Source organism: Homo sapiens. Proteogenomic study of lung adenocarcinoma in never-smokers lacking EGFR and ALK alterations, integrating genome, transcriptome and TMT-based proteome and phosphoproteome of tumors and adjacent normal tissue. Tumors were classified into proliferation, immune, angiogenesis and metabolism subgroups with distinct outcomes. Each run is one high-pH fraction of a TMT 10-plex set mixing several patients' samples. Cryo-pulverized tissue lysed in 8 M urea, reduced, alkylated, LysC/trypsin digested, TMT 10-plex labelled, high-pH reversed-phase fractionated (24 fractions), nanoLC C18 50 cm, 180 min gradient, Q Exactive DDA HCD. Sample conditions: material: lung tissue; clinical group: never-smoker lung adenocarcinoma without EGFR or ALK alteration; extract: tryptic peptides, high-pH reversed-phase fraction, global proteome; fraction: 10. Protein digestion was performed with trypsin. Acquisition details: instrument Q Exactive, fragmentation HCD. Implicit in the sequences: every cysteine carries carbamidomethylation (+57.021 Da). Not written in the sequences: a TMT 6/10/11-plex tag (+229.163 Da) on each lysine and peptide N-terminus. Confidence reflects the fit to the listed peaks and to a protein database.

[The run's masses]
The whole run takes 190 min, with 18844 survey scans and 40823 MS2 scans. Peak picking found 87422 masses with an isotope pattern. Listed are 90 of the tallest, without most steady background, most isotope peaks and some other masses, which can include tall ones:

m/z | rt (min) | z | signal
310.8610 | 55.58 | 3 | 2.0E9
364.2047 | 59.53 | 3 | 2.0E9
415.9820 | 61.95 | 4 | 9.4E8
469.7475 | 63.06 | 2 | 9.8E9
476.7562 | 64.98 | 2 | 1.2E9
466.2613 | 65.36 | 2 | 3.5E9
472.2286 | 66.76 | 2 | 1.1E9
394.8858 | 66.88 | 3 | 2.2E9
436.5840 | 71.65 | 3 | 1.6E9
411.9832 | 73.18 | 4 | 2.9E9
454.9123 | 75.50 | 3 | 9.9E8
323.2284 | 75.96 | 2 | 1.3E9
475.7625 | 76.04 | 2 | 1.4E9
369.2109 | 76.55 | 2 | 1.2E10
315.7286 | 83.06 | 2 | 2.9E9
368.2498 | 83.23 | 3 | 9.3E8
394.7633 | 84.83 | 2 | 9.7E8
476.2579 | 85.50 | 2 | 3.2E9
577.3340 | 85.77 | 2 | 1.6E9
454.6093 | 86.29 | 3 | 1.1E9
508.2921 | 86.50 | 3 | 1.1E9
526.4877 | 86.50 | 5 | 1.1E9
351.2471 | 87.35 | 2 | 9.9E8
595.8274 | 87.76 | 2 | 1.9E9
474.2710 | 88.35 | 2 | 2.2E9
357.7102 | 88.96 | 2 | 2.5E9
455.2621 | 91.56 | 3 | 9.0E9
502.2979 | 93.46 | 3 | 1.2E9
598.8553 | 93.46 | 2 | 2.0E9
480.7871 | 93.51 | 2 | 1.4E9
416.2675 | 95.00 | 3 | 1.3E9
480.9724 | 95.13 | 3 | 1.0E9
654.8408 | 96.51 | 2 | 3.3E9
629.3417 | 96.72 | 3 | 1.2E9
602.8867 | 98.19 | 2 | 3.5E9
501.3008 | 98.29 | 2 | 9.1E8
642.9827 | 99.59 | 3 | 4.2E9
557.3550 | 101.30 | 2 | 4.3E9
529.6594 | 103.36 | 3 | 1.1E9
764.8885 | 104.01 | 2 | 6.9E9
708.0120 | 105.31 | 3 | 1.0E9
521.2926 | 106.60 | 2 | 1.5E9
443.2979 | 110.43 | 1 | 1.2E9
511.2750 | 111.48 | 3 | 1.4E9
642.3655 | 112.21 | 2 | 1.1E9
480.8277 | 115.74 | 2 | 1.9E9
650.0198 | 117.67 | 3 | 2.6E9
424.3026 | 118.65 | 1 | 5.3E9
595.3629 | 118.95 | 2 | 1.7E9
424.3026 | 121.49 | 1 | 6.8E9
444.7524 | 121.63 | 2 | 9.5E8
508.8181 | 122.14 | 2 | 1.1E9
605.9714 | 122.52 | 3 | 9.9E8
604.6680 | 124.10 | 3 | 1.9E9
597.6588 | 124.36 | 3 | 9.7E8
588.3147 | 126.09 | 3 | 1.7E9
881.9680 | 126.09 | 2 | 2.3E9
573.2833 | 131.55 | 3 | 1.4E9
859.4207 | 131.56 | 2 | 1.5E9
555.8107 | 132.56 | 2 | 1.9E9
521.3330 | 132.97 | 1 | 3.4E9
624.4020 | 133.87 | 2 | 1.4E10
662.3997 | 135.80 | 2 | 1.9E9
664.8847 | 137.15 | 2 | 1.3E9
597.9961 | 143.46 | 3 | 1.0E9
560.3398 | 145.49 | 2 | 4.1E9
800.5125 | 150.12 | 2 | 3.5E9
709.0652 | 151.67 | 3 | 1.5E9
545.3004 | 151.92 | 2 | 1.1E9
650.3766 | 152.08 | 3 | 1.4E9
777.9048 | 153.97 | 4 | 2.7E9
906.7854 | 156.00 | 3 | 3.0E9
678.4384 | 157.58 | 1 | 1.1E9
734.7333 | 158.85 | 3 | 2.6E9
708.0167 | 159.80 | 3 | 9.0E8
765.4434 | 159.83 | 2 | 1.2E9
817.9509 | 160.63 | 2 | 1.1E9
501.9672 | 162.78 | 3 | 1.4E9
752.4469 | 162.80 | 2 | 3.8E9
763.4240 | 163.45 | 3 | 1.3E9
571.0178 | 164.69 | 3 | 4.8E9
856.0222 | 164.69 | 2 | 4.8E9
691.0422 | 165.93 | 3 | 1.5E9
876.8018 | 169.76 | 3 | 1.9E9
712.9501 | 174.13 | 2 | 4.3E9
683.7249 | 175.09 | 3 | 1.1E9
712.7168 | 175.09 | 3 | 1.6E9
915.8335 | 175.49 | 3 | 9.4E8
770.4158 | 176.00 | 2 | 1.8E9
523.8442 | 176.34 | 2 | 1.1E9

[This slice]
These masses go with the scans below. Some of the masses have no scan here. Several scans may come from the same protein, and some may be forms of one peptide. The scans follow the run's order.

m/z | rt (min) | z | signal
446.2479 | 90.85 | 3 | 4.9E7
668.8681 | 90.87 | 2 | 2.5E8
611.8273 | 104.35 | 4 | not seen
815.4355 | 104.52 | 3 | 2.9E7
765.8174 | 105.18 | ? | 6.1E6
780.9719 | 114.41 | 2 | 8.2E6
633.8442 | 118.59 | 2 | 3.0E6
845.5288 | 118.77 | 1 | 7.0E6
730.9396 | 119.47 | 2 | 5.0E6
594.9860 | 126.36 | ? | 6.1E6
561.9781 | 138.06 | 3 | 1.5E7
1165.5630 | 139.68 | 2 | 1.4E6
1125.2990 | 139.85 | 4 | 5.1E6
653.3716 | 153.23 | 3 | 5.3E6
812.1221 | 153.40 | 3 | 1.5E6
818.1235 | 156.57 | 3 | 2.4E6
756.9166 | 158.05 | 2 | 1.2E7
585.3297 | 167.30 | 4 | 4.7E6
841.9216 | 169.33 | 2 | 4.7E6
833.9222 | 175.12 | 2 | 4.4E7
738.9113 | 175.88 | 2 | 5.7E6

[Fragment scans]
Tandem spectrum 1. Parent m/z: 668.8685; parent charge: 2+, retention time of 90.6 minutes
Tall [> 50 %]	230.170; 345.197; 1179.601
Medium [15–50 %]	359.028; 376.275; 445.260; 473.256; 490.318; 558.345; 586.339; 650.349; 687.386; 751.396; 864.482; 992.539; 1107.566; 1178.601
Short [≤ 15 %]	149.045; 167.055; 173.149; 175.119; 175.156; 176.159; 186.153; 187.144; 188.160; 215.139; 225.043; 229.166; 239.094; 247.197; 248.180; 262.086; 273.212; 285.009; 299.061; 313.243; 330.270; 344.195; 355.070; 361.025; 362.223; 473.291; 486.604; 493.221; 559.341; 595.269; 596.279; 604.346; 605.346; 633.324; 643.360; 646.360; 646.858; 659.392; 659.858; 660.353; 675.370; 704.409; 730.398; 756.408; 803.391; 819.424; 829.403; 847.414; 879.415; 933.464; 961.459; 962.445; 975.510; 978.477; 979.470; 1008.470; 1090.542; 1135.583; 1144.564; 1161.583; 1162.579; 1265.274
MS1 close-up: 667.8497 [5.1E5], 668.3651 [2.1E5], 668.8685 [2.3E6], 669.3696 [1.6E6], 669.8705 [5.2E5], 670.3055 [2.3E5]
ID: DQLTCNK
How sure: secure
From: Complement C3 (C3, P01024)
Interpreted peaks: 187.144 = internal-LT-CO, 215.139 = internal-LT, 230.170 = cleaved tag, 262.086 = internal-TC, 345.197 = b1, 376.275 = y1, 445.260 = a2, 473.256 = b2, 473.291 = y2-NH3, 490.318 = y2, 558.345 = a3, 586.339 = b3, 633.324 = y3-NH3, 650.349 = y3, 659.392 = a4, 659.858 = p-H2O++, 660.353 = p-NH3++, 687.386 = b4, 751.396 = y4, 819.424 = a5, 829.403 = b5-H2O, 847.414 = b5, 864.482 = y5, 933.464 = a6, 961.459 = b6, 975.510 = y6-NH3, 992.539 = y6

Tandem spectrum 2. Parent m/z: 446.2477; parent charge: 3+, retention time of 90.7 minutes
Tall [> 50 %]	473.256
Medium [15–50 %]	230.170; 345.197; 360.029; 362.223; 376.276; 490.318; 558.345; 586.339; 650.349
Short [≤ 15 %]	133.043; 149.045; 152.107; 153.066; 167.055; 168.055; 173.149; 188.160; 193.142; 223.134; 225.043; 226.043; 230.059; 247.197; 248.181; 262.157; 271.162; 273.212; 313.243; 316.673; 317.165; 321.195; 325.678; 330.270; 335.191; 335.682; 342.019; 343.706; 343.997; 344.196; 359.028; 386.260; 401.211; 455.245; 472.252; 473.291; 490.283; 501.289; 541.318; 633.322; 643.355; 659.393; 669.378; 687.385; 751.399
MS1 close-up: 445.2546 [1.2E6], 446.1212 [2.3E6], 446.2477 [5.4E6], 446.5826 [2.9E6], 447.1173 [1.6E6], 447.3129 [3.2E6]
The same neutral mass as scan 1, in a different charge state and at about the same time. Shared peaks include scan 1's b1, b2, b3, b4, y1, y2, y3 and y4.
ID: DQLTCNK
How sure: secure
From: Complement C3 (C3, P01024)
Interpreted peaks: 133.043 = immonium C(cam), 230.170 = cleaved tag, 317.165 = y3-NH3++, 325.678 = y3++, 345.197 = b1, 376.276 = y1, 455.245 = b2-H2O, 473.256 = b2, 473.291 = y2-NH3, 490.318 = y2, 558.345 = a3, 586.339 = b3, 633.322 = y3-NH3, 650.349 = y3, 659.393 = a4, 669.378 = b4-H2O, 687.385 = b4, 751.399 = y4

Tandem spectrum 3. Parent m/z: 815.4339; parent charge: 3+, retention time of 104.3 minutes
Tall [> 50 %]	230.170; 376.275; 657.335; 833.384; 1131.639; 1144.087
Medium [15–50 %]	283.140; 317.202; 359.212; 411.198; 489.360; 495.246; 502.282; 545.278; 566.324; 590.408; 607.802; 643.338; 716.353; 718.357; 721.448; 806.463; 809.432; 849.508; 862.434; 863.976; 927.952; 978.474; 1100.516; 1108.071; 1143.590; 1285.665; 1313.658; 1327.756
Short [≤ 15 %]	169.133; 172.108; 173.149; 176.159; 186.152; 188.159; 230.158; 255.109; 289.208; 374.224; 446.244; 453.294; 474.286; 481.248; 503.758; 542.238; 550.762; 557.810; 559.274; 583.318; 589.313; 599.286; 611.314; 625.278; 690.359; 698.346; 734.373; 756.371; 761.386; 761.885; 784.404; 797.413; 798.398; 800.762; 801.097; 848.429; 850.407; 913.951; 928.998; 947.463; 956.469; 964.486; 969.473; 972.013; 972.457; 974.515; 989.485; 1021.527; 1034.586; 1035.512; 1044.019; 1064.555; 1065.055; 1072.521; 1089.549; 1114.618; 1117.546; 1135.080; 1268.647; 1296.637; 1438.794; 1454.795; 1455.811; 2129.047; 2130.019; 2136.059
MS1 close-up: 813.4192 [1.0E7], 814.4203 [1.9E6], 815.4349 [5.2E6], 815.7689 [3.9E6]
ID: SGQSEDRQPVPGQQMTLK
How sure: secure
From: Complement C3 (C3, P01024)
Interpreted peaks: 230.170 = cleaved tag, 283.140 = internal-PGQ, 289.208 = a1, 317.202 = b1, 374.224 = b2, 376.275 = y1, 411.198 = internal-PGQQ, 474.286 = a3, 489.360 = y2, 495.246 = b7++, 502.282 = b3, 542.238 = internal-PGQQM, 550.762 = b8-NH3++, 557.810 = y8-NH3++, 559.274 = b8++, 566.324 = y8++, 589.313 = b4, 590.408 = y3, 599.286 = b9-NH3++, 607.802 = b9++, 657.335 = b10++, 690.359 = a5, 718.357 = b5, 721.448 = y4, 734.373 = b12++, 798.398 = b13++, 806.463 = y12++, 809.432 = p-H2O+++, 833.384 = b6, 849.508 = y5, 862.434 = b14++, 863.976 = y13++, 927.952 = b15++, 969.473 = b16-H2O++, 972.013 = y15++, 972.457 = b7-NH3, 978.474 = b16++, 989.485 = b7, 1034.586 = y7, 1064.555 = y17++, 1065.055 = y17++ iso1, 1089.549 = a8, 1100.516 = b8-NH3, 1114.618 = y8-NH3, 1117.546 = b8, 1131.639 = y8, 1285.665 = a10, 1296.637 = b10-NH3, 1313.658 = b10, 1327.756 = y10, 1438.794 = y11-NH3, 1455.811 = y11

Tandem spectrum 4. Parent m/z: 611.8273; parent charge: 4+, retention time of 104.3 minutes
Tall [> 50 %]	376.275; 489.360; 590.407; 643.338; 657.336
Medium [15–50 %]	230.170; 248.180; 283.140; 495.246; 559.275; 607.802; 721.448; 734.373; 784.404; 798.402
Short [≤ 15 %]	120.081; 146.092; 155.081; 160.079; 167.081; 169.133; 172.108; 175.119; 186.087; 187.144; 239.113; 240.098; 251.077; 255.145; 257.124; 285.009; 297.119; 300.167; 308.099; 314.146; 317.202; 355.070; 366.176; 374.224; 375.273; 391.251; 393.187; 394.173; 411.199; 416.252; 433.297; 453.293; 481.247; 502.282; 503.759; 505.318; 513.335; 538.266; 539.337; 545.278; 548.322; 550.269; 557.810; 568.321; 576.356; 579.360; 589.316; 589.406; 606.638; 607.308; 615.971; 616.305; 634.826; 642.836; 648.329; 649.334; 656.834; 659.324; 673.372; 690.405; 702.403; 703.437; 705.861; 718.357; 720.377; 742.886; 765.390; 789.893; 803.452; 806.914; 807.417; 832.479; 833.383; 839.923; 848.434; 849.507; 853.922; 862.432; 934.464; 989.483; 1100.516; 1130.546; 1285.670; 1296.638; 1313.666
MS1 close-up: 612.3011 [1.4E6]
The same neutral mass as scan 3, in a different charge state and at about the same time. The peaks in common include that scan's b12++, b13++, b14++, y1, y2, y3, y4 and y5.
ID: SGQSEDRQPVPGQQMTLK
How sure: secure
From: Complement C3 (C3, P01024)
Interpreted peaks: 155.081 = internal-PG, 186.087 = internal-GQ, 230.170 = cleaved tag, 257.124 = internal-QQ, 283.140 = internal-PGQ, 314.146 = internal-GQQ, 317.202 = b1, 374.224 = b2, 376.275 = y1, 411.199 = internal-PGQQ, 416.252 = y5-H2O++, 489.360 = y2, 495.246 = b7++, 502.282 = b3, 550.269 = b8-H2O++, 557.810 = y8-NH3++, 559.275 = b8++, 589.316 = b4, 590.407 = y3, 607.802 = b9++, 648.329 = b10-H2O++, 657.336 = b10++, 703.437 = y4-H2O, 705.861 = b11++, 718.357 = b5, 721.448 = y4, 734.373 = b12++, 789.893 = b13-NH3++, 798.402 = b13++, 832.479 = y5-NH3, 833.383 = b6, 849.507 = y5, 853.922 = b14-NH3++, 862.432 = b14++, 989.483 = b7, 1100.516 = b8-NH3, 1285.670 = a10, 1296.638 = b10-NH3, 1313.666 = b10

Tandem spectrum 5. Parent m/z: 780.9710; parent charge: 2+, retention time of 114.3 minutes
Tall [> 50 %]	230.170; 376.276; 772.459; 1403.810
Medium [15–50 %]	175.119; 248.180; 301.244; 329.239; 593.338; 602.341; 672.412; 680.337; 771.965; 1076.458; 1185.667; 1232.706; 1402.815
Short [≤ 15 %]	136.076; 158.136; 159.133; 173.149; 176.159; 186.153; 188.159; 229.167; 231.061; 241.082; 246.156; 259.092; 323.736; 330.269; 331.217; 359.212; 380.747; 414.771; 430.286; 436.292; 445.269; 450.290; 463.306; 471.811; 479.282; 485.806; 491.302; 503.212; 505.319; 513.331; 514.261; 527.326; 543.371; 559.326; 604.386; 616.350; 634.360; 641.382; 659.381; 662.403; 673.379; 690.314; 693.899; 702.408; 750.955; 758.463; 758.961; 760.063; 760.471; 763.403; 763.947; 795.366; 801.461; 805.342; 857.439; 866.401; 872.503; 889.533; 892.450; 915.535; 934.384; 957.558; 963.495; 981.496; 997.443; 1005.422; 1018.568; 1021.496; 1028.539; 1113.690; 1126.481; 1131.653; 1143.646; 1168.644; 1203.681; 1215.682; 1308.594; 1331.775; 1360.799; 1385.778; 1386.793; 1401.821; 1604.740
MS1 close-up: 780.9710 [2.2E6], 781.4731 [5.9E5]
ID: VTLEERLDK
How sure: secure
From: Complement C3 (C3, P01024)
Interpreted peaks: 230.170 = cleaved tag, 301.244 = a1, 329.239 = b1, 376.276 = y1, 380.747 = y4++, 430.286 = b2, 445.269 = y5++, 479.282 = b6++, 491.302 = y2, 514.261 = internal-ERLD, 543.371 = b3, 593.338 = b8++, 604.386 = y3, 672.412 = b4, 771.965 = p-H2O++, 772.459 = p-NH3++, 801.461 = b5, 872.503 = y5-NH3, 889.533 = y5, 957.558 = b6, 1018.568 = y6, 1131.653 = y7, 1168.644 = b8-NH3, 1185.667 = b8, 1215.682 = y8-NH3, 1232.706 = y8

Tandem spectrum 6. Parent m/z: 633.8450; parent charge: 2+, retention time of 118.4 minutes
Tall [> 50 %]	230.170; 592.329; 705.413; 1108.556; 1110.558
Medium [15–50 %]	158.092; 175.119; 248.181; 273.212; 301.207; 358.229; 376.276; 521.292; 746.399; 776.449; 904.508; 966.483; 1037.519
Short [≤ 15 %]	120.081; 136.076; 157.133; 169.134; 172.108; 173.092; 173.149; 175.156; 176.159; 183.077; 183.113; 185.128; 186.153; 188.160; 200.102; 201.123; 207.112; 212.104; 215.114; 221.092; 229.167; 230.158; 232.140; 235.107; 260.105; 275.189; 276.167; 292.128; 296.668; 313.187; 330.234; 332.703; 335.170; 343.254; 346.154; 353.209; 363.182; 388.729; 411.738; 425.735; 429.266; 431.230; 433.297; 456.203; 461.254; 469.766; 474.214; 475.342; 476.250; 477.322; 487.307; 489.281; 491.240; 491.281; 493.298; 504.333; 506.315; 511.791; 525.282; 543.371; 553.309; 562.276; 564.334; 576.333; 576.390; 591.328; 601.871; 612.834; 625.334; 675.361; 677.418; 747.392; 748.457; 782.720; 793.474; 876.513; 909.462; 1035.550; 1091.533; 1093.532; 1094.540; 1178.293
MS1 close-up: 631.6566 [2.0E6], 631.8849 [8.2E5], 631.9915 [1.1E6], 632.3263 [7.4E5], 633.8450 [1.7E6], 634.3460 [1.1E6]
ID: AGYALAQMGR
How sure: secure
From: Complement C3 (C3, P01024)
Interpreted peaks: 136.076 = immonium Y, 157.133 = internal-AL-CO, 158.092 = y1-NH3, 172.108 = internal-AQ-CO, 175.119 = y1, 185.128 = internal-AL, 200.102 = internal-AQ, 207.112 = internal-YA-CO, 215.114 = y2-NH3, 221.092 = internal-GY, 230.170 = cleaved tag, 232.140 = y2, 235.107 = internal-YA, 260.105 = internal-QM, 273.212 = a1, 292.128 = internal-GYA, 301.207 = b1, 313.187 = internal-LAQ, 330.234 = a2, 346.154 = y3-NH3, 358.229 = b2, 363.182 = y3, 474.214 = y4-NH3, 491.240 = y4, 493.298 = a3, 521.292 = b3, 562.276 = y5, 564.334 = a4, 592.329 = b4, 625.334 = p-NH3++, 675.361 = y6, 677.418 = a5, 705.413 = b5, 746.399 = y7, 748.457 = a6, 776.449 = b6, 876.513 = a7, 904.508 = b7, 909.462 = y8, 966.483 = y9, 1035.550 = b8

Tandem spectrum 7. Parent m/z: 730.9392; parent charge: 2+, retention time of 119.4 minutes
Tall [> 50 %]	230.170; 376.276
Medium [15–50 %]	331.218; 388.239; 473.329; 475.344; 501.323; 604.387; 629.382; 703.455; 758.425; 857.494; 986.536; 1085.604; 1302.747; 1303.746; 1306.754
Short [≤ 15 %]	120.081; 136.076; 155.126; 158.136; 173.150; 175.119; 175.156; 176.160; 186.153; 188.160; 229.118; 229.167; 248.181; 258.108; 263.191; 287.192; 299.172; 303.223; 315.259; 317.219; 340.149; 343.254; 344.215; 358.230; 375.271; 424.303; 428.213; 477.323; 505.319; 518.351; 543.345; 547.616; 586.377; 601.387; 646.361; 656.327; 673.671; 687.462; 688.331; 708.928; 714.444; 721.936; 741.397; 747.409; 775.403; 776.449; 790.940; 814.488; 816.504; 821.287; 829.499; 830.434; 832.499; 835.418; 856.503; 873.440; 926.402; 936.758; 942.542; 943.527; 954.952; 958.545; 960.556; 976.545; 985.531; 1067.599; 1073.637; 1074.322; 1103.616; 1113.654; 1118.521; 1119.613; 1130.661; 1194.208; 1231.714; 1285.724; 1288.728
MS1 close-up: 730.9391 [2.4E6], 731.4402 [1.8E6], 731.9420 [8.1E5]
ID: TGLQEVEVK
How sure: secure
From: Complement C3 (C3, P01024)
Interpreted peaks: 229.118 = internal-EV, 230.170 = cleaved tag, 258.108 = internal-QE, 299.172 = internal-GLQ, 303.223 = a1, 331.218 = b1, 376.276 = y1, 388.239 = b2, 428.213 = internal-GLQE, 473.329 = a3, 475.344 = y2, 501.323 = b3, 586.377 = y3-H2O, 601.387 = a4, 604.387 = y3, 629.382 = b4, 703.455 = y4, 721.936 = p-H2O++, 741.397 = b5-NH3, 758.425 = b5, 814.488 = y5-H2O, 829.499 = a6, 832.499 = y5, 857.494 = b6, 942.542 = y6-H2O, 943.527 = y6-NH3, 958.545 = a7, 960.556 = y6, 986.536 = b7, 1067.599 = b8-H2O, 1073.637 = y7, 1085.604 = b8, 1130.661 = y8
Further peaks fit a co-eluting peptide: ITSDEPLTK/2 at m/z 731.43, with 477.323 = y2, 646.361 = b4, 687.462 = y4, 775.403 = b5, 816.504 = y5, 1119.613 = y8

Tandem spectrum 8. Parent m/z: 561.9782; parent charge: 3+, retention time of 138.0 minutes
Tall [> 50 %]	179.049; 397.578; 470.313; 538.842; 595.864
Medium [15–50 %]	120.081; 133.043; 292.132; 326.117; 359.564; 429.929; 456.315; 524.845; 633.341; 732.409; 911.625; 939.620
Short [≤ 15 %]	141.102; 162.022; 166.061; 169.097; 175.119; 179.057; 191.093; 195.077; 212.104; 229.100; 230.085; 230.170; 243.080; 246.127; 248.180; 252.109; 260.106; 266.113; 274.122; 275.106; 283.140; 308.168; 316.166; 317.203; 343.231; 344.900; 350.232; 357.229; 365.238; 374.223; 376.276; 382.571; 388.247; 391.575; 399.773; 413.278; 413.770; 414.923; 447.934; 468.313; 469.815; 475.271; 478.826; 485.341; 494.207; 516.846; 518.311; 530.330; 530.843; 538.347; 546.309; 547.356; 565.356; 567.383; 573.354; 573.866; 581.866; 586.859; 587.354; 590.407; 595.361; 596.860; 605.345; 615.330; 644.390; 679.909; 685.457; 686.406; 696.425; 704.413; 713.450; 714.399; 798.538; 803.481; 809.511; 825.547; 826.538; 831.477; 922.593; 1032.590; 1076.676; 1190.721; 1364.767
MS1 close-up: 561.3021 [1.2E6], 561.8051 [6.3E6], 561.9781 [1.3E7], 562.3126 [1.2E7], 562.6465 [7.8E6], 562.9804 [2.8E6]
ID: VRVELLHNPAFC
How sure: secure
From: Complement C3 (C3, P01024)
Interpreted peaks: 120.081 = immonium F, 133.043 = immonium C(cam), 141.102 = internal-PA-CO, 169.097 = internal-PA, 179.049 = y1, 212.104 = internal-NP, 230.170 = cleaved tag, 252.109 = internal-HN, 283.140 = internal-NPA, 316.166 = internal-PAF, 326.117 = y2, 357.229 = b4++, 413.770 = b5++, 468.313 = b2-NH3, 470.313 = b6++, 485.341 = b2, 494.207 = y4, 530.330 = b7-NH3++, 538.842 = b7++, 567.383 = b3-NH3, 586.859 = b8-H2O++, 587.354 = b8-NH3++, 595.864 = b8++, 644.390 = b9++, 679.909 = b10++, 685.457 = a4, 696.425 = b4-NH3, 713.450 = b4, 798.538 = a5, 809.511 = b5-NH3, 826.538 = b5, 911.625 = a6, 922.593 = b6-NH3, 939.620 = b6, 1076.676 = b7, 1190.721 = b8

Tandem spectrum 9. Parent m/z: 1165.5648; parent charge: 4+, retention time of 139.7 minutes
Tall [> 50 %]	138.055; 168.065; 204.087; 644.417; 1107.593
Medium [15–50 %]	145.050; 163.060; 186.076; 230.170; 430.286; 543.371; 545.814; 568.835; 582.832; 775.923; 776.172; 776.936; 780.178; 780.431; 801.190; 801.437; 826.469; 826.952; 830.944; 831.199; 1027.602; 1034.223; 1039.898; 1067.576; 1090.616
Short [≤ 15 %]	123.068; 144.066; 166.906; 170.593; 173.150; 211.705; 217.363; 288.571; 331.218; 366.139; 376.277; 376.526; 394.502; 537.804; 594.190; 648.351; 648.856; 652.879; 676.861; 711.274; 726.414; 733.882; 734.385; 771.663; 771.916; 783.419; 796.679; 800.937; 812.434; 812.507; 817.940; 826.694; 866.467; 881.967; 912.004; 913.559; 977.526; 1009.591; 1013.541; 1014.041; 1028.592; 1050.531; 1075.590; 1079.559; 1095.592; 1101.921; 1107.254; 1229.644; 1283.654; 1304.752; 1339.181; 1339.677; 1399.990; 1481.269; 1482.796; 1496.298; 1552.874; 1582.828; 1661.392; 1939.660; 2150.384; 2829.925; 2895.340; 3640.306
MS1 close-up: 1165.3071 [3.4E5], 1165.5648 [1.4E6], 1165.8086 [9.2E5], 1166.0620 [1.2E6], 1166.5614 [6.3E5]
ID: TVLTPATNHMGN[Glycan:HexNAc2Hex7]VTFTIPANREFK at M+1
How sure: probable
From: Complement C3 (C3, P01024)
Interpreted peaks: 138.055 = oxonium HexNAc fragment, 144.066 = oxonium HexNAc fragment, 168.065 = oxonium HexNAc-2H2O, 186.076 = oxonium HexNAc-H2O, 204.087 = oxonium HexNAc, 230.170 = cleaved tag, 331.218 = b1, 366.139 = oxonium HexHexNAc, 376.277 = y1, 430.286 = b2, 543.371 = b3, 545.814 = y7++, 582.832 = b9++, 644.417 = b4, 648.351 = b10++, 648.856 = b10++ iso1, 652.879 = y9++, 676.861 = b11++, 726.414 = y10++, 733.882 = b12++, 734.385 = b12++ iso1, 776.936 = y11++, 780.178 = Y0++++, 780.431 = Y0++++ iso1, 783.419 = b13++, 812.507 = b6, 826.469 = y12++, 830.944 = Y1++++, 831.199 = Y1++++ iso1, 912.004 = y14++, 913.559 = b7, 977.526 = y15++, 1009.591 = b8-H2O, 1027.602 = b8, 1039.898 = Y0+++, 1090.616 = y7, 1107.593 = Y1+++, 1304.752 = y9, 1552.874 = y11

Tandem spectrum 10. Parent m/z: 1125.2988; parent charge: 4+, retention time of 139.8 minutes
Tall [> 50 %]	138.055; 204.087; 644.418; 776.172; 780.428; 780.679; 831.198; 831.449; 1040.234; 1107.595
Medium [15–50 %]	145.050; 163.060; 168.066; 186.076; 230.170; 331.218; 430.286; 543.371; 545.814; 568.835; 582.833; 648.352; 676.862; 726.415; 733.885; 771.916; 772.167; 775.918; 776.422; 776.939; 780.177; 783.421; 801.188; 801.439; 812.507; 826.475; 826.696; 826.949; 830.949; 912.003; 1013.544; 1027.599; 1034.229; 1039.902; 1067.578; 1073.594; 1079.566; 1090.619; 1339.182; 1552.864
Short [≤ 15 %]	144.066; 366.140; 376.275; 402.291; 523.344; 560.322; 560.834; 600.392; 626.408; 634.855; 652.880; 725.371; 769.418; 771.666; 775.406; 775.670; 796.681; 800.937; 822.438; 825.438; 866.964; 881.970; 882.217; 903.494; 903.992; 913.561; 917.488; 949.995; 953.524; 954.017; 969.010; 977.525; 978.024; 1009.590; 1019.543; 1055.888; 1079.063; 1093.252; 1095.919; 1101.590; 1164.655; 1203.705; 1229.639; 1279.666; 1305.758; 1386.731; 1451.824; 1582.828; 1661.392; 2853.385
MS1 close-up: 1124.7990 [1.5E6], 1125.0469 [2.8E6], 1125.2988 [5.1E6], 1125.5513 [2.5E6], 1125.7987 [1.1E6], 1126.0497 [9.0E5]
ID: TVLTPATNHMGN[Glycan:HexNAc2Hex6]VTFTIPANREFK at M+2
How sure: probable
From: Complement C3 (C3, P01024)
Interpreted peaks: 138.055 = oxonium HexNAc fragment, 144.066 = oxonium HexNAc fragment, 168.066 = oxonium HexNAc-2H2O, 186.076 = oxonium HexNAc-H2O, 204.087 = oxonium HexNAc, 230.170 = cleaved tag, 331.218 = b1, 366.140 = oxonium HexHexNAc, 376.275 = y1, 402.291 = a2, 430.286 = b2, 523.344 = y2, 543.371 = b3, 545.814 = y7++, 582.833 = b9++, 626.408 = b4-H2O, 644.418 = b4, 648.352 = b10++, 652.880 = y9++, 676.862 = b11++, 725.371 = b12-NH3++, 726.415 = y10++, 733.885 = b12++, 776.939 = y11++, 780.177 = Y0++++, 780.428 = Y0++++ iso1, 780.679 = Y0++++ iso2, 783.421 = b13++, 812.507 = b6, 825.438 = y20+++, 826.475 = y12++, 830.949 = Y1++++, 831.198 = Y1++++ iso1, 831.449 = Y1++++ iso2, 903.494 = y14-NH3++, 903.992 = y14-NH3++ iso1, 912.003 = y14++, 913.561 = b7, 969.010 = y15-NH3++, 977.525 = y15++, 978.024 = y15++ iso1, 1009.590 = b8-H2O, 1027.599 = b8, 1039.902 = Y0+++, 1040.234 = Y0+++ iso1, 1073.594 = y7-NH3, 1090.619 = y7, 1107.595 = Y1+++, 1164.655 = b9, 1203.705 = y8, 1279.666 = y21-NH3++, 1451.824 = y10, 1552.864 = y11

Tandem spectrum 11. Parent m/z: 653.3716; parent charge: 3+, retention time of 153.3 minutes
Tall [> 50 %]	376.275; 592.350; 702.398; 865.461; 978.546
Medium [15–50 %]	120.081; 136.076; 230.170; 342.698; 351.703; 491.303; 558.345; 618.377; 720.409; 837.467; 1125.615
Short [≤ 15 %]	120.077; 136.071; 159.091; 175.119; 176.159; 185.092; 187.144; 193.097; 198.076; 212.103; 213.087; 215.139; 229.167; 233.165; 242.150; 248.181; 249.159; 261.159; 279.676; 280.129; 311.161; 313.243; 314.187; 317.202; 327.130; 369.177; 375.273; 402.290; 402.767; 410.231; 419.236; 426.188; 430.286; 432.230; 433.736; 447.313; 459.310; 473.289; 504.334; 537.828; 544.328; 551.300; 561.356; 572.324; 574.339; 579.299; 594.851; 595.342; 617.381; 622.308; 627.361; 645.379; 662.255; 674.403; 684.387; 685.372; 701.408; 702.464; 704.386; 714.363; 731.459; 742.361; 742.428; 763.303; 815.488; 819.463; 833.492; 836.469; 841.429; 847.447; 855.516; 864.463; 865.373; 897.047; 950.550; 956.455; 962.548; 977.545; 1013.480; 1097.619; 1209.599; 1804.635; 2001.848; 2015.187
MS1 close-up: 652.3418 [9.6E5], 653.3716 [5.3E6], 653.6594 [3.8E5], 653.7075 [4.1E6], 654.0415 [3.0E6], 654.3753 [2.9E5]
ID: SLQSGYLFIQTDK
How sure: secure
From: Complement C3 (C3, P01024)
Interpreted peaks: 120.081 = immonium F, 136.076 = immonium Y, 230.170 = cleaved tag, 233.165 = internal-LF-CO, 242.150 = internal-LQ, 261.159 = internal-LF, 317.202 = b1, 351.703 = y4-H2O++, 376.275 = y1, 402.290 = a2, 430.286 = b2, 473.289 = y2-H2O, 491.303 = y2, 558.345 = b3, 574.339 = y3-H2O, 592.350 = y3, 617.381 = a4, 627.361 = b4-H2O, 645.379 = b4, 674.403 = a5, 684.387 = b5-H2O, 685.372 = b5-NH3, 702.398 = b5, 720.409 = y4, 815.488 = y5-H2O, 833.492 = y5, 837.467 = a6, 847.447 = b6-H2O, 865.461 = b6, 950.550 = a7, 962.548 = y6-H2O, 978.546 = b7, 1097.619 = a8, 1125.615 = b8

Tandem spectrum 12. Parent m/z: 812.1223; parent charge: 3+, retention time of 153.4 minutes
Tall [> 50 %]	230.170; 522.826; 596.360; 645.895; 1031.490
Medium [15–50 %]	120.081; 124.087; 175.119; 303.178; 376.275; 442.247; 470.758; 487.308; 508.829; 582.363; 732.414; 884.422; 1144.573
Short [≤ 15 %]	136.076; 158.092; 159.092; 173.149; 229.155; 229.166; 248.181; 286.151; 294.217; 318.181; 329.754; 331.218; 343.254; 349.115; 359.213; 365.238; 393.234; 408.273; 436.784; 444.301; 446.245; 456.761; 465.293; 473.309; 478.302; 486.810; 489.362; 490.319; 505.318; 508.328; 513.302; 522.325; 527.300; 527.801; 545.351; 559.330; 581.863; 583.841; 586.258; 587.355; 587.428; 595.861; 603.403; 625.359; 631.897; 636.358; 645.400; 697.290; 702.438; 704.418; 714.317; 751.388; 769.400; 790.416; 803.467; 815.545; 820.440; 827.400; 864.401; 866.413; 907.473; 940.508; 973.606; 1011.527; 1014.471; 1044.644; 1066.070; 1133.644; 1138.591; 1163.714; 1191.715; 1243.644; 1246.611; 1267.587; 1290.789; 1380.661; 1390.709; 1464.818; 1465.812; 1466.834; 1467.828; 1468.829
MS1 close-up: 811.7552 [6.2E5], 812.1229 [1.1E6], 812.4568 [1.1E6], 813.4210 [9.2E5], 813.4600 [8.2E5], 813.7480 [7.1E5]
ID: KVEGTAFVIFGIQD[Dehydrated]GEQR
How sure: favoured
Alternative assignments: KVEGTAFVIFGIQDGE[Dehydrated]QR - outside chance
From: Complement C3 (C3, P01024)
Interpreted peaks for the leading candidate: 120.081 = immonium F, 158.092 = y1-NH3, 175.119 = y1, 230.170 = cleaved tag, 286.151 = y2-NH3, 294.217 = b1++, 303.178 = y2, 318.181 = internal-AFV, 408.273 = b3++, 436.784 = b4++, 478.302 = b5-H2O++, 487.308 = b5++, 522.826 = b6++, 586.258 = y5, 587.355 = b7-H2O++, 587.428 = b1, 596.360 = b7++, 645.895 = b8++, 697.290 = y6-NH3, 702.438 = b9++, 714.317 = y6, 815.545 = b3, 827.400 = y7, 866.413 = y8-H2O, 884.422 = y8, 973.606 = b5, 1014.471 = y9-NH3, 1031.490 = y9, 1044.644 = b6, 1144.573 = y10, 1163.714 = a7, 1191.715 = b7, 1243.644 = y11, 1290.789 = b8, 1390.709 = y12

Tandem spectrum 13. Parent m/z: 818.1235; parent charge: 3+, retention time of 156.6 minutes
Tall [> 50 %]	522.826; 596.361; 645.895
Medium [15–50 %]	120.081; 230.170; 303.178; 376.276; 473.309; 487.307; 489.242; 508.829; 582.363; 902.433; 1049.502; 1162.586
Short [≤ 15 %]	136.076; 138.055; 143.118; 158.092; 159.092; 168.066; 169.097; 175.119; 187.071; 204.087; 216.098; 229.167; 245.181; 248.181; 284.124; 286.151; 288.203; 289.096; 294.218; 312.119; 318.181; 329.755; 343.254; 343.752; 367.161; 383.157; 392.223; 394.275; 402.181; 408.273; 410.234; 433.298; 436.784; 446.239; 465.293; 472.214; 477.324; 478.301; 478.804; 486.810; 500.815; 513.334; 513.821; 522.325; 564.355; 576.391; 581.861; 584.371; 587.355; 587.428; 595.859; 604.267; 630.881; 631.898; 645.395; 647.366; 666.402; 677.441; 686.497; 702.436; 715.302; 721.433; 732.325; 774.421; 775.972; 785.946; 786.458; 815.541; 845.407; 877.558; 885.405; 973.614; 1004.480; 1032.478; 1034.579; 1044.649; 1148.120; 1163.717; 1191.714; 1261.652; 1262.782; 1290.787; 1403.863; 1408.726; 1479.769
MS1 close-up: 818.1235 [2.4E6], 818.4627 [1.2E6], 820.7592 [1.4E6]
ID: KVEGTAFVIFGIQDGEQR
How sure: secure
From: Complement C3 (C3, P01024)
Interpreted peaks: 120.081 = immonium F, 158.092 = y1-NH3, 175.119 = y1, 187.071 = internal-EG, 230.170 = cleaved tag, 286.151 = y2-NH3, 294.218 = b1++, 303.178 = y2, 318.181 = internal-AFV, 343.752 = b2++, 408.273 = b3++, 436.784 = b4++, 446.239 = internal-FGIQ, 472.214 = y4-NH3, 478.301 = b5-H2O++, 478.804 = b5-H2O++ iso1, 487.307 = b5++, 489.242 = y4, 513.821 = b6-H2O++, 522.826 = b6++, 587.355 = b7-H2O++, 587.428 = b1, 596.361 = b7++, 604.267 = y5, 645.895 = b8++, 686.497 = b2, 702.436 = b9++, 715.302 = y6-NH3, 732.325 = y6, 775.972 = b10++, 815.541 = b3, 845.407 = y7, 885.405 = y8-NH3, 902.433 = y8, 973.614 = b5, 1032.478 = y9-NH3, 1044.649 = b6, 1049.502 = y9, 1162.586 = y10, 1163.717 = a7, 1191.714 = b7, 1261.652 = y11, 1262.782 = a8, 1290.787 = b8, 1403.863 = b9, 1408.726 = y12, 1479.769 = y13

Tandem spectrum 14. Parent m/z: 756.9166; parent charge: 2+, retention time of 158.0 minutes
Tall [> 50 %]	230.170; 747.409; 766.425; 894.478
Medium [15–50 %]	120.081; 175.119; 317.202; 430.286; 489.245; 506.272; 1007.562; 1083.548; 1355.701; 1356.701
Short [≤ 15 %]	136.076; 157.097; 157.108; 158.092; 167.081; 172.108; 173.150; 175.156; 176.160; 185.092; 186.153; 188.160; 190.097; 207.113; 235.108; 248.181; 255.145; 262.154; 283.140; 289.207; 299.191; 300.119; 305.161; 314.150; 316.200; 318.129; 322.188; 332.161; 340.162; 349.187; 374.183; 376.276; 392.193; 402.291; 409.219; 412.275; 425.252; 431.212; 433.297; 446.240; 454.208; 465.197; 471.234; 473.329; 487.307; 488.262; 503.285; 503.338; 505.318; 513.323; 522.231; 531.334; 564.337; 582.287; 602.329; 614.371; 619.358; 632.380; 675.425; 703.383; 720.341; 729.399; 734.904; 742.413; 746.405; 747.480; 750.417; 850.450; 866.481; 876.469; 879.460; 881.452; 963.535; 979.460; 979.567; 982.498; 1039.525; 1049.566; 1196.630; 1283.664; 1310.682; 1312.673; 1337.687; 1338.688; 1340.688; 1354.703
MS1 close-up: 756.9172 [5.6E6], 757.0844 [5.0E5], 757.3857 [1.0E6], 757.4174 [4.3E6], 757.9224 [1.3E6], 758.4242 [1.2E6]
ID: SITTDFIPSFR
How sure: secure
From: Complement C3 (C3, P01024)
Interpreted peaks: 120.081 = immonium F, 157.097 = internal-PS-CO, 157.108 = y1-H2O, 158.092 = y1-NH3, 167.081 = internal-PS-H2O, 175.119 = y1, 185.092 = internal-PS, 207.113 = internal-SF-CO, 230.170 = cleaved tag, 235.108 = internal-SF, 289.207 = a1, 300.119 = internal-TTD-H2O, 305.161 = y2-NH3, 314.150 = internal-PSF-H2O, 317.202 = b1, 318.129 = internal-TTD, 322.188 = y2, 332.161 = internal-PSF, 392.193 = y3-NH3, 402.291 = a2, 409.219 = y3, 412.275 = b2-H2O, 430.286 = b2, 431.212 = internal-ITTD, 465.197 = internal-TTDF, 488.262 = y4-H2O, 489.245 = y4-NH3, 503.338 = a3, 506.272 = y4, 513.323 = b3-H2O, 531.334 = b3, 602.329 = y5-NH3, 614.371 = b4-H2O, 619.358 = y5, 632.380 = b4, 729.399 = b5-H2O, 747.409 = b5, 766.425 = y6, 866.481 = a6, 876.469 = b6-H2O, 881.452 = y7, 894.478 = b6, 979.567 = a7, 982.498 = y8, 1007.562 = b7, 1083.548 = y9, 1196.630 = y10

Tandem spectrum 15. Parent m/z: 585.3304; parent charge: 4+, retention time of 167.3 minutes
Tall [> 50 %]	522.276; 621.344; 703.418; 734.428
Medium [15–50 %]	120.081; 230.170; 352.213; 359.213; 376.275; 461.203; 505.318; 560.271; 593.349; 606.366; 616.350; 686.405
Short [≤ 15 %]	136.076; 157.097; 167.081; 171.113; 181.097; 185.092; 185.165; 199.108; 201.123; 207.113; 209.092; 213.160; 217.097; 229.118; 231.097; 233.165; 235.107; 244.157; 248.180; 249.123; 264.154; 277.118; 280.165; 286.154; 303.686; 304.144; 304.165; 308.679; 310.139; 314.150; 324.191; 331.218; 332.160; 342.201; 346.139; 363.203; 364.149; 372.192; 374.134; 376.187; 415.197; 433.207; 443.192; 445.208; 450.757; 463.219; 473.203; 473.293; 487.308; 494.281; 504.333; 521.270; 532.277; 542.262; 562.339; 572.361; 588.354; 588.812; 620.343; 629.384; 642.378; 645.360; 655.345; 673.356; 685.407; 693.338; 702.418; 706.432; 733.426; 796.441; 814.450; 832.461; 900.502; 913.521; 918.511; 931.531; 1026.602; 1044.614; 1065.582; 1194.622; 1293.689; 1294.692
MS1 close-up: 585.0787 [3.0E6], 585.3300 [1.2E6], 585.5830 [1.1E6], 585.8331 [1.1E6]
ID: EYVLPSFEVIVEPTEK at M+1
How sure: secure
From: Complement C3 (C3, P01024)
Interpreted peaks: 120.081 = immonium F, 136.076 = immonium Y, 157.097 = internal-PS-CO, 167.081 = internal-PS-H2O, 171.113 = internal-PT-CO, 181.097 = internal-PT-H2O, 185.092 = internal-PS, 185.165 = internal-VL-CO, 199.108 = internal-PT, 201.123 = internal-EV-CO, 207.113 = internal-SF-CO, 213.160 = internal-VL, 217.097 = internal-SF-H2O, 229.118 = internal-EV, 230.170 = cleaved tag, 231.097 = internal-TE, 235.107 = internal-SF, 244.157 = y2-H2O++, 249.123 = internal-FE-CO, 277.118 = internal-FE, 303.686 = y3++, 314.150 = internal-PSF-H2O, 324.191 = internal-EVI-H2O, 331.218 = a1, 332.160 = internal-PSF, 342.201 = internal-EVI, 346.139 = internal-SFE-H2O, 352.213 = y4++, 359.213 = b1, 364.149 = internal-SFE, 376.187 = internal-FEV, 376.275 = y1, 461.203 = internal-PSFE, 463.219 = internal-SFEV, 487.308 = y2-H2O, 494.281 = a2, 505.318 = y2, 522.276 = b2, 560.271 = internal-PSFEV, 588.354 = y3-H2O, 593.349 = a3, 606.366 = y3, 621.344 = b3, 673.356 = internal-PSFEVI, 685.407 = y4-H2O, 686.405 = y4-H2O iso1, 703.418 = y4, 706.432 = a4, 734.428 = b4, 814.450 = y5-H2O, 832.461 = y5, 900.502 = b6-H2O, 913.521 = y6-H2O, 918.511 = b6, 931.531 = y6, 1026.602 = y7-H2O, 1044.614 = y7, 1065.582 = b7, 1194.622 = b8, 1293.689 = b9, 1294.692 = b9 iso1

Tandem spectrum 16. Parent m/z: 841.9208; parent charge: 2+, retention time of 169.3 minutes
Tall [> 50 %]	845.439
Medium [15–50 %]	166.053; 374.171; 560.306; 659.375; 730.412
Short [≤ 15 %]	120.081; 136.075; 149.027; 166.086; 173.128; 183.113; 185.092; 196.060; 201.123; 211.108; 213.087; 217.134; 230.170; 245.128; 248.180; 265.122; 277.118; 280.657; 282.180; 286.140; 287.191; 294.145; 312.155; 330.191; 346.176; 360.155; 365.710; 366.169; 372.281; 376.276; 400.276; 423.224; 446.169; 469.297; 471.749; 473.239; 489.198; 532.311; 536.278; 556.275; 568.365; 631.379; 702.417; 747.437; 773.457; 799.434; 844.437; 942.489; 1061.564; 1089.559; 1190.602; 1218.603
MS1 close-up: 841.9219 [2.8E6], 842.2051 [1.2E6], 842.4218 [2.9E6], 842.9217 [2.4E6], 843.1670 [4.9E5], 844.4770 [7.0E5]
ID: GICVADPFEVTVM[Oxidation]
How sure: secure
From: Complement C3 (C3, P01024)
Interpreted peaks: 120.081 = immonium F, 166.053 = y1, 185.092 = internal-DP-CO, 201.123 = y2-CH4SO, 213.087 = internal-DP, 217.134 = internal-PF-CO, 230.170 = cleaved tag, 245.128 = internal-PF, 265.122 = y2, 277.118 = internal-FE, 286.140 = internal-VAD, 287.191 = b1, 360.155 = internal-DPF, 366.169 = y3, 372.281 = a2, 374.171 = internal-PFE, 400.276 = b2, 446.169 = internal-CVAD, 473.239 = internal-PFEV, 489.198 = internal-DPFE, 532.311 = a3, 560.306 = b3, 631.379 = a4, 659.375 = b4, 702.417 = a5, 730.412 = b5, 845.439 = b6, 942.489 = b7, 1061.564 = a8, 1089.559 = b8, 1190.602 = a9, 1218.603 = b9

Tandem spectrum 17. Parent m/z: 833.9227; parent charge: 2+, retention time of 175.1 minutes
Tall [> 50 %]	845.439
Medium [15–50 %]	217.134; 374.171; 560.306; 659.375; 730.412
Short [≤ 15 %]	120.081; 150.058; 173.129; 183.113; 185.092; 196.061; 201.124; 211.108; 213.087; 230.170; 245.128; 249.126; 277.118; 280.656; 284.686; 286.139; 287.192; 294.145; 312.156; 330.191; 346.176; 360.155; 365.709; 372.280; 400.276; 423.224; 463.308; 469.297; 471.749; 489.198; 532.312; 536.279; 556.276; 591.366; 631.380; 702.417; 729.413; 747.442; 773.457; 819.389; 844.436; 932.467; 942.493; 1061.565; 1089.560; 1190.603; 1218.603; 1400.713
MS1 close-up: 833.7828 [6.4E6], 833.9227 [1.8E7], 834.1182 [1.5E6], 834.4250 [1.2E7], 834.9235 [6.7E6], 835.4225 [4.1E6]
Against scan 16, this peptide measures about 16.00 Da lighter. The peaks in common include that scan's b2, b3, b4, b5, b6, b7, b8 and b9. Moved by the same mass: scan 16's y1 to 150.058, y2 to 249.126.
ID: GICVADPFEVTVM
How sure: secure
From: Complement C3 (C3, P01024)
Interpreted peaks: 120.081 = immonium F, 150.058 = y1, 173.129 = internal-VT-CO, 183.113 = internal-VT-H2O, 185.092 = internal-DP-CO, 201.124 = internal-VT, 213.087 = internal-DP, 217.134 = internal-PF-CO, 230.170 = cleaved tag, 245.128 = internal-PF, 249.126 = y2, 277.118 = internal-FE, 286.139 = internal-VAD, 287.192 = b1, 360.155 = internal-DPF, 372.280 = a2, 374.171 = internal-PFE, 400.276 = b2, 489.198 = internal-DPFE, 532.312 = a3, 560.306 = b3, 631.380 = a4, 659.375 = b4, 702.417 = a5, 730.412 = b5, 845.439 = b6, 942.493 = b7, 1061.565 = a8, 1089.560 = b8, 1190.603 = a9, 1218.603 = b9, 1400.713 = b11-H2O

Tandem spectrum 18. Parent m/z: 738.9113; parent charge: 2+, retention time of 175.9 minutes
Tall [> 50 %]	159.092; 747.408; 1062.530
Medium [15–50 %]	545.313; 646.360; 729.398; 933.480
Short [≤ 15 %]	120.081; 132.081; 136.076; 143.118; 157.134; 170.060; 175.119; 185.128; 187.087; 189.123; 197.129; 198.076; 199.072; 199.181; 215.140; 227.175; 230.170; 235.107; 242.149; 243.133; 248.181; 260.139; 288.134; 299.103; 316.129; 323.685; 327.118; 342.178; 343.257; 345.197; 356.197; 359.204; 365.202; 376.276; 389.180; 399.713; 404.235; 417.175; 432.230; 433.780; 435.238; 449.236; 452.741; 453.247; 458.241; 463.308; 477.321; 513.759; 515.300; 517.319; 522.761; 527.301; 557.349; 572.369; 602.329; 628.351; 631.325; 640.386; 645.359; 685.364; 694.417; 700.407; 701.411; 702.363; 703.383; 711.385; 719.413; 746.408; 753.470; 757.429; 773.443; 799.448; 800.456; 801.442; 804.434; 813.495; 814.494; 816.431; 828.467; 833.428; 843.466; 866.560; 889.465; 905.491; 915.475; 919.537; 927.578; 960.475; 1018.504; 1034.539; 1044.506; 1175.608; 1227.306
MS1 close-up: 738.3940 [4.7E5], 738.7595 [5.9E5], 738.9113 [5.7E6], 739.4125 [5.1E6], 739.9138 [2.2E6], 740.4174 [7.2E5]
ID: DSITTWEILAV
How sure: secure
From: Complement C3 (C3, P01024)
Interpreted peaks: 157.134 = internal-LA-CO, 159.092 = immonium W, 185.128 = internal-LA, 189.123 = y2, 197.129 = internal-IT-H2O, 199.181 = internal-IL-CO, 215.140 = internal-IT, 227.175 = internal-IL, 230.170 = cleaved tag, 243.133 = internal-EI, 260.139 = internal-TW-CO, 288.134 = internal-TW, 316.129 = internal-WE, 345.197 = b1, 389.180 = internal-TTW, 404.235 = a2, 417.175 = internal-TWE, 432.230 = b2, 517.319 = a3, 527.301 = b3-H2O, 545.313 = b3, 628.351 = b4-H2O, 646.360 = b4, 719.413 = a5, 729.398 = b5-H2O, 747.408 = b5, 905.491 = a6, 915.475 = b6-H2O, 933.480 = b6, 1034.539 = a7, 1062.530 = b7, 1175.608 = b8

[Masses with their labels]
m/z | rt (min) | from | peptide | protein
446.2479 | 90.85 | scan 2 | DQLTCNK | C3
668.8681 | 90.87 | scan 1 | DQLTCNK | C3
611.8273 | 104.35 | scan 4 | SGQSEDRQPVPGQQMTLK | C3
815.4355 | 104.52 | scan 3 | SGQSEDRQPVPGQQMTLK | C3
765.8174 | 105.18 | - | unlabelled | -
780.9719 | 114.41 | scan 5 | VTLEERLDK | C3
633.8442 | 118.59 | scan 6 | AGYALAQMGR | C3
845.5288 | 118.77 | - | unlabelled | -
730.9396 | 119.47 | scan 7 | TGLQEVEVK | C3
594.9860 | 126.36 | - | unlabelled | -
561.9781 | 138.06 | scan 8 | VRVELLHNPAFC | C3
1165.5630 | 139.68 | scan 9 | TVLTPATNHMGN[Glycan:HexNAc2Hex7]VTFTIPANREFK at M+1 | C3
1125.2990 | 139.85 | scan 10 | TVLTPATNHMGN[Glycan:HexNAc2Hex6]VTFTIPANREFK at M+2 | C3
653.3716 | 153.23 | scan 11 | SLQSGYLFIQTDK | C3
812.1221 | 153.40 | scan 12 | KVEGTAFVIFGIQD[Dehydrated]GEQR (site uncertain) | C3
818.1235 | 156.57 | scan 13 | KVEGTAFVIFGIQDGEQR | C3
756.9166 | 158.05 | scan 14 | SITTDFIPSFR | C3
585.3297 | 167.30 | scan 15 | EYVLPSFEVIVEPTEK at M+1 | C3
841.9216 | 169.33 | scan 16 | GICVADPFEVTVM[Oxidation] | C3
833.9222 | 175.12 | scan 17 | GICVADPFEVTVM | C3
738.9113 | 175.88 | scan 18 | DSITTWEILAV | C3

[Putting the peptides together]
- Scans 1, 2, 3, 4, 5, 6, 7, 8, 9, 10, 11, 12, 13, 14, 15, 16, 17 and 18: 13 peptides of Complement C3 (C3, P01024). These scans cover residues 74-97, 124-136, 226-241, 264-281, 520-530, 567-584, 797-807, 814-826, 862-873, 905-913, 1192-1201, 1354-1360 and 1527-1535 of its 1663 residues.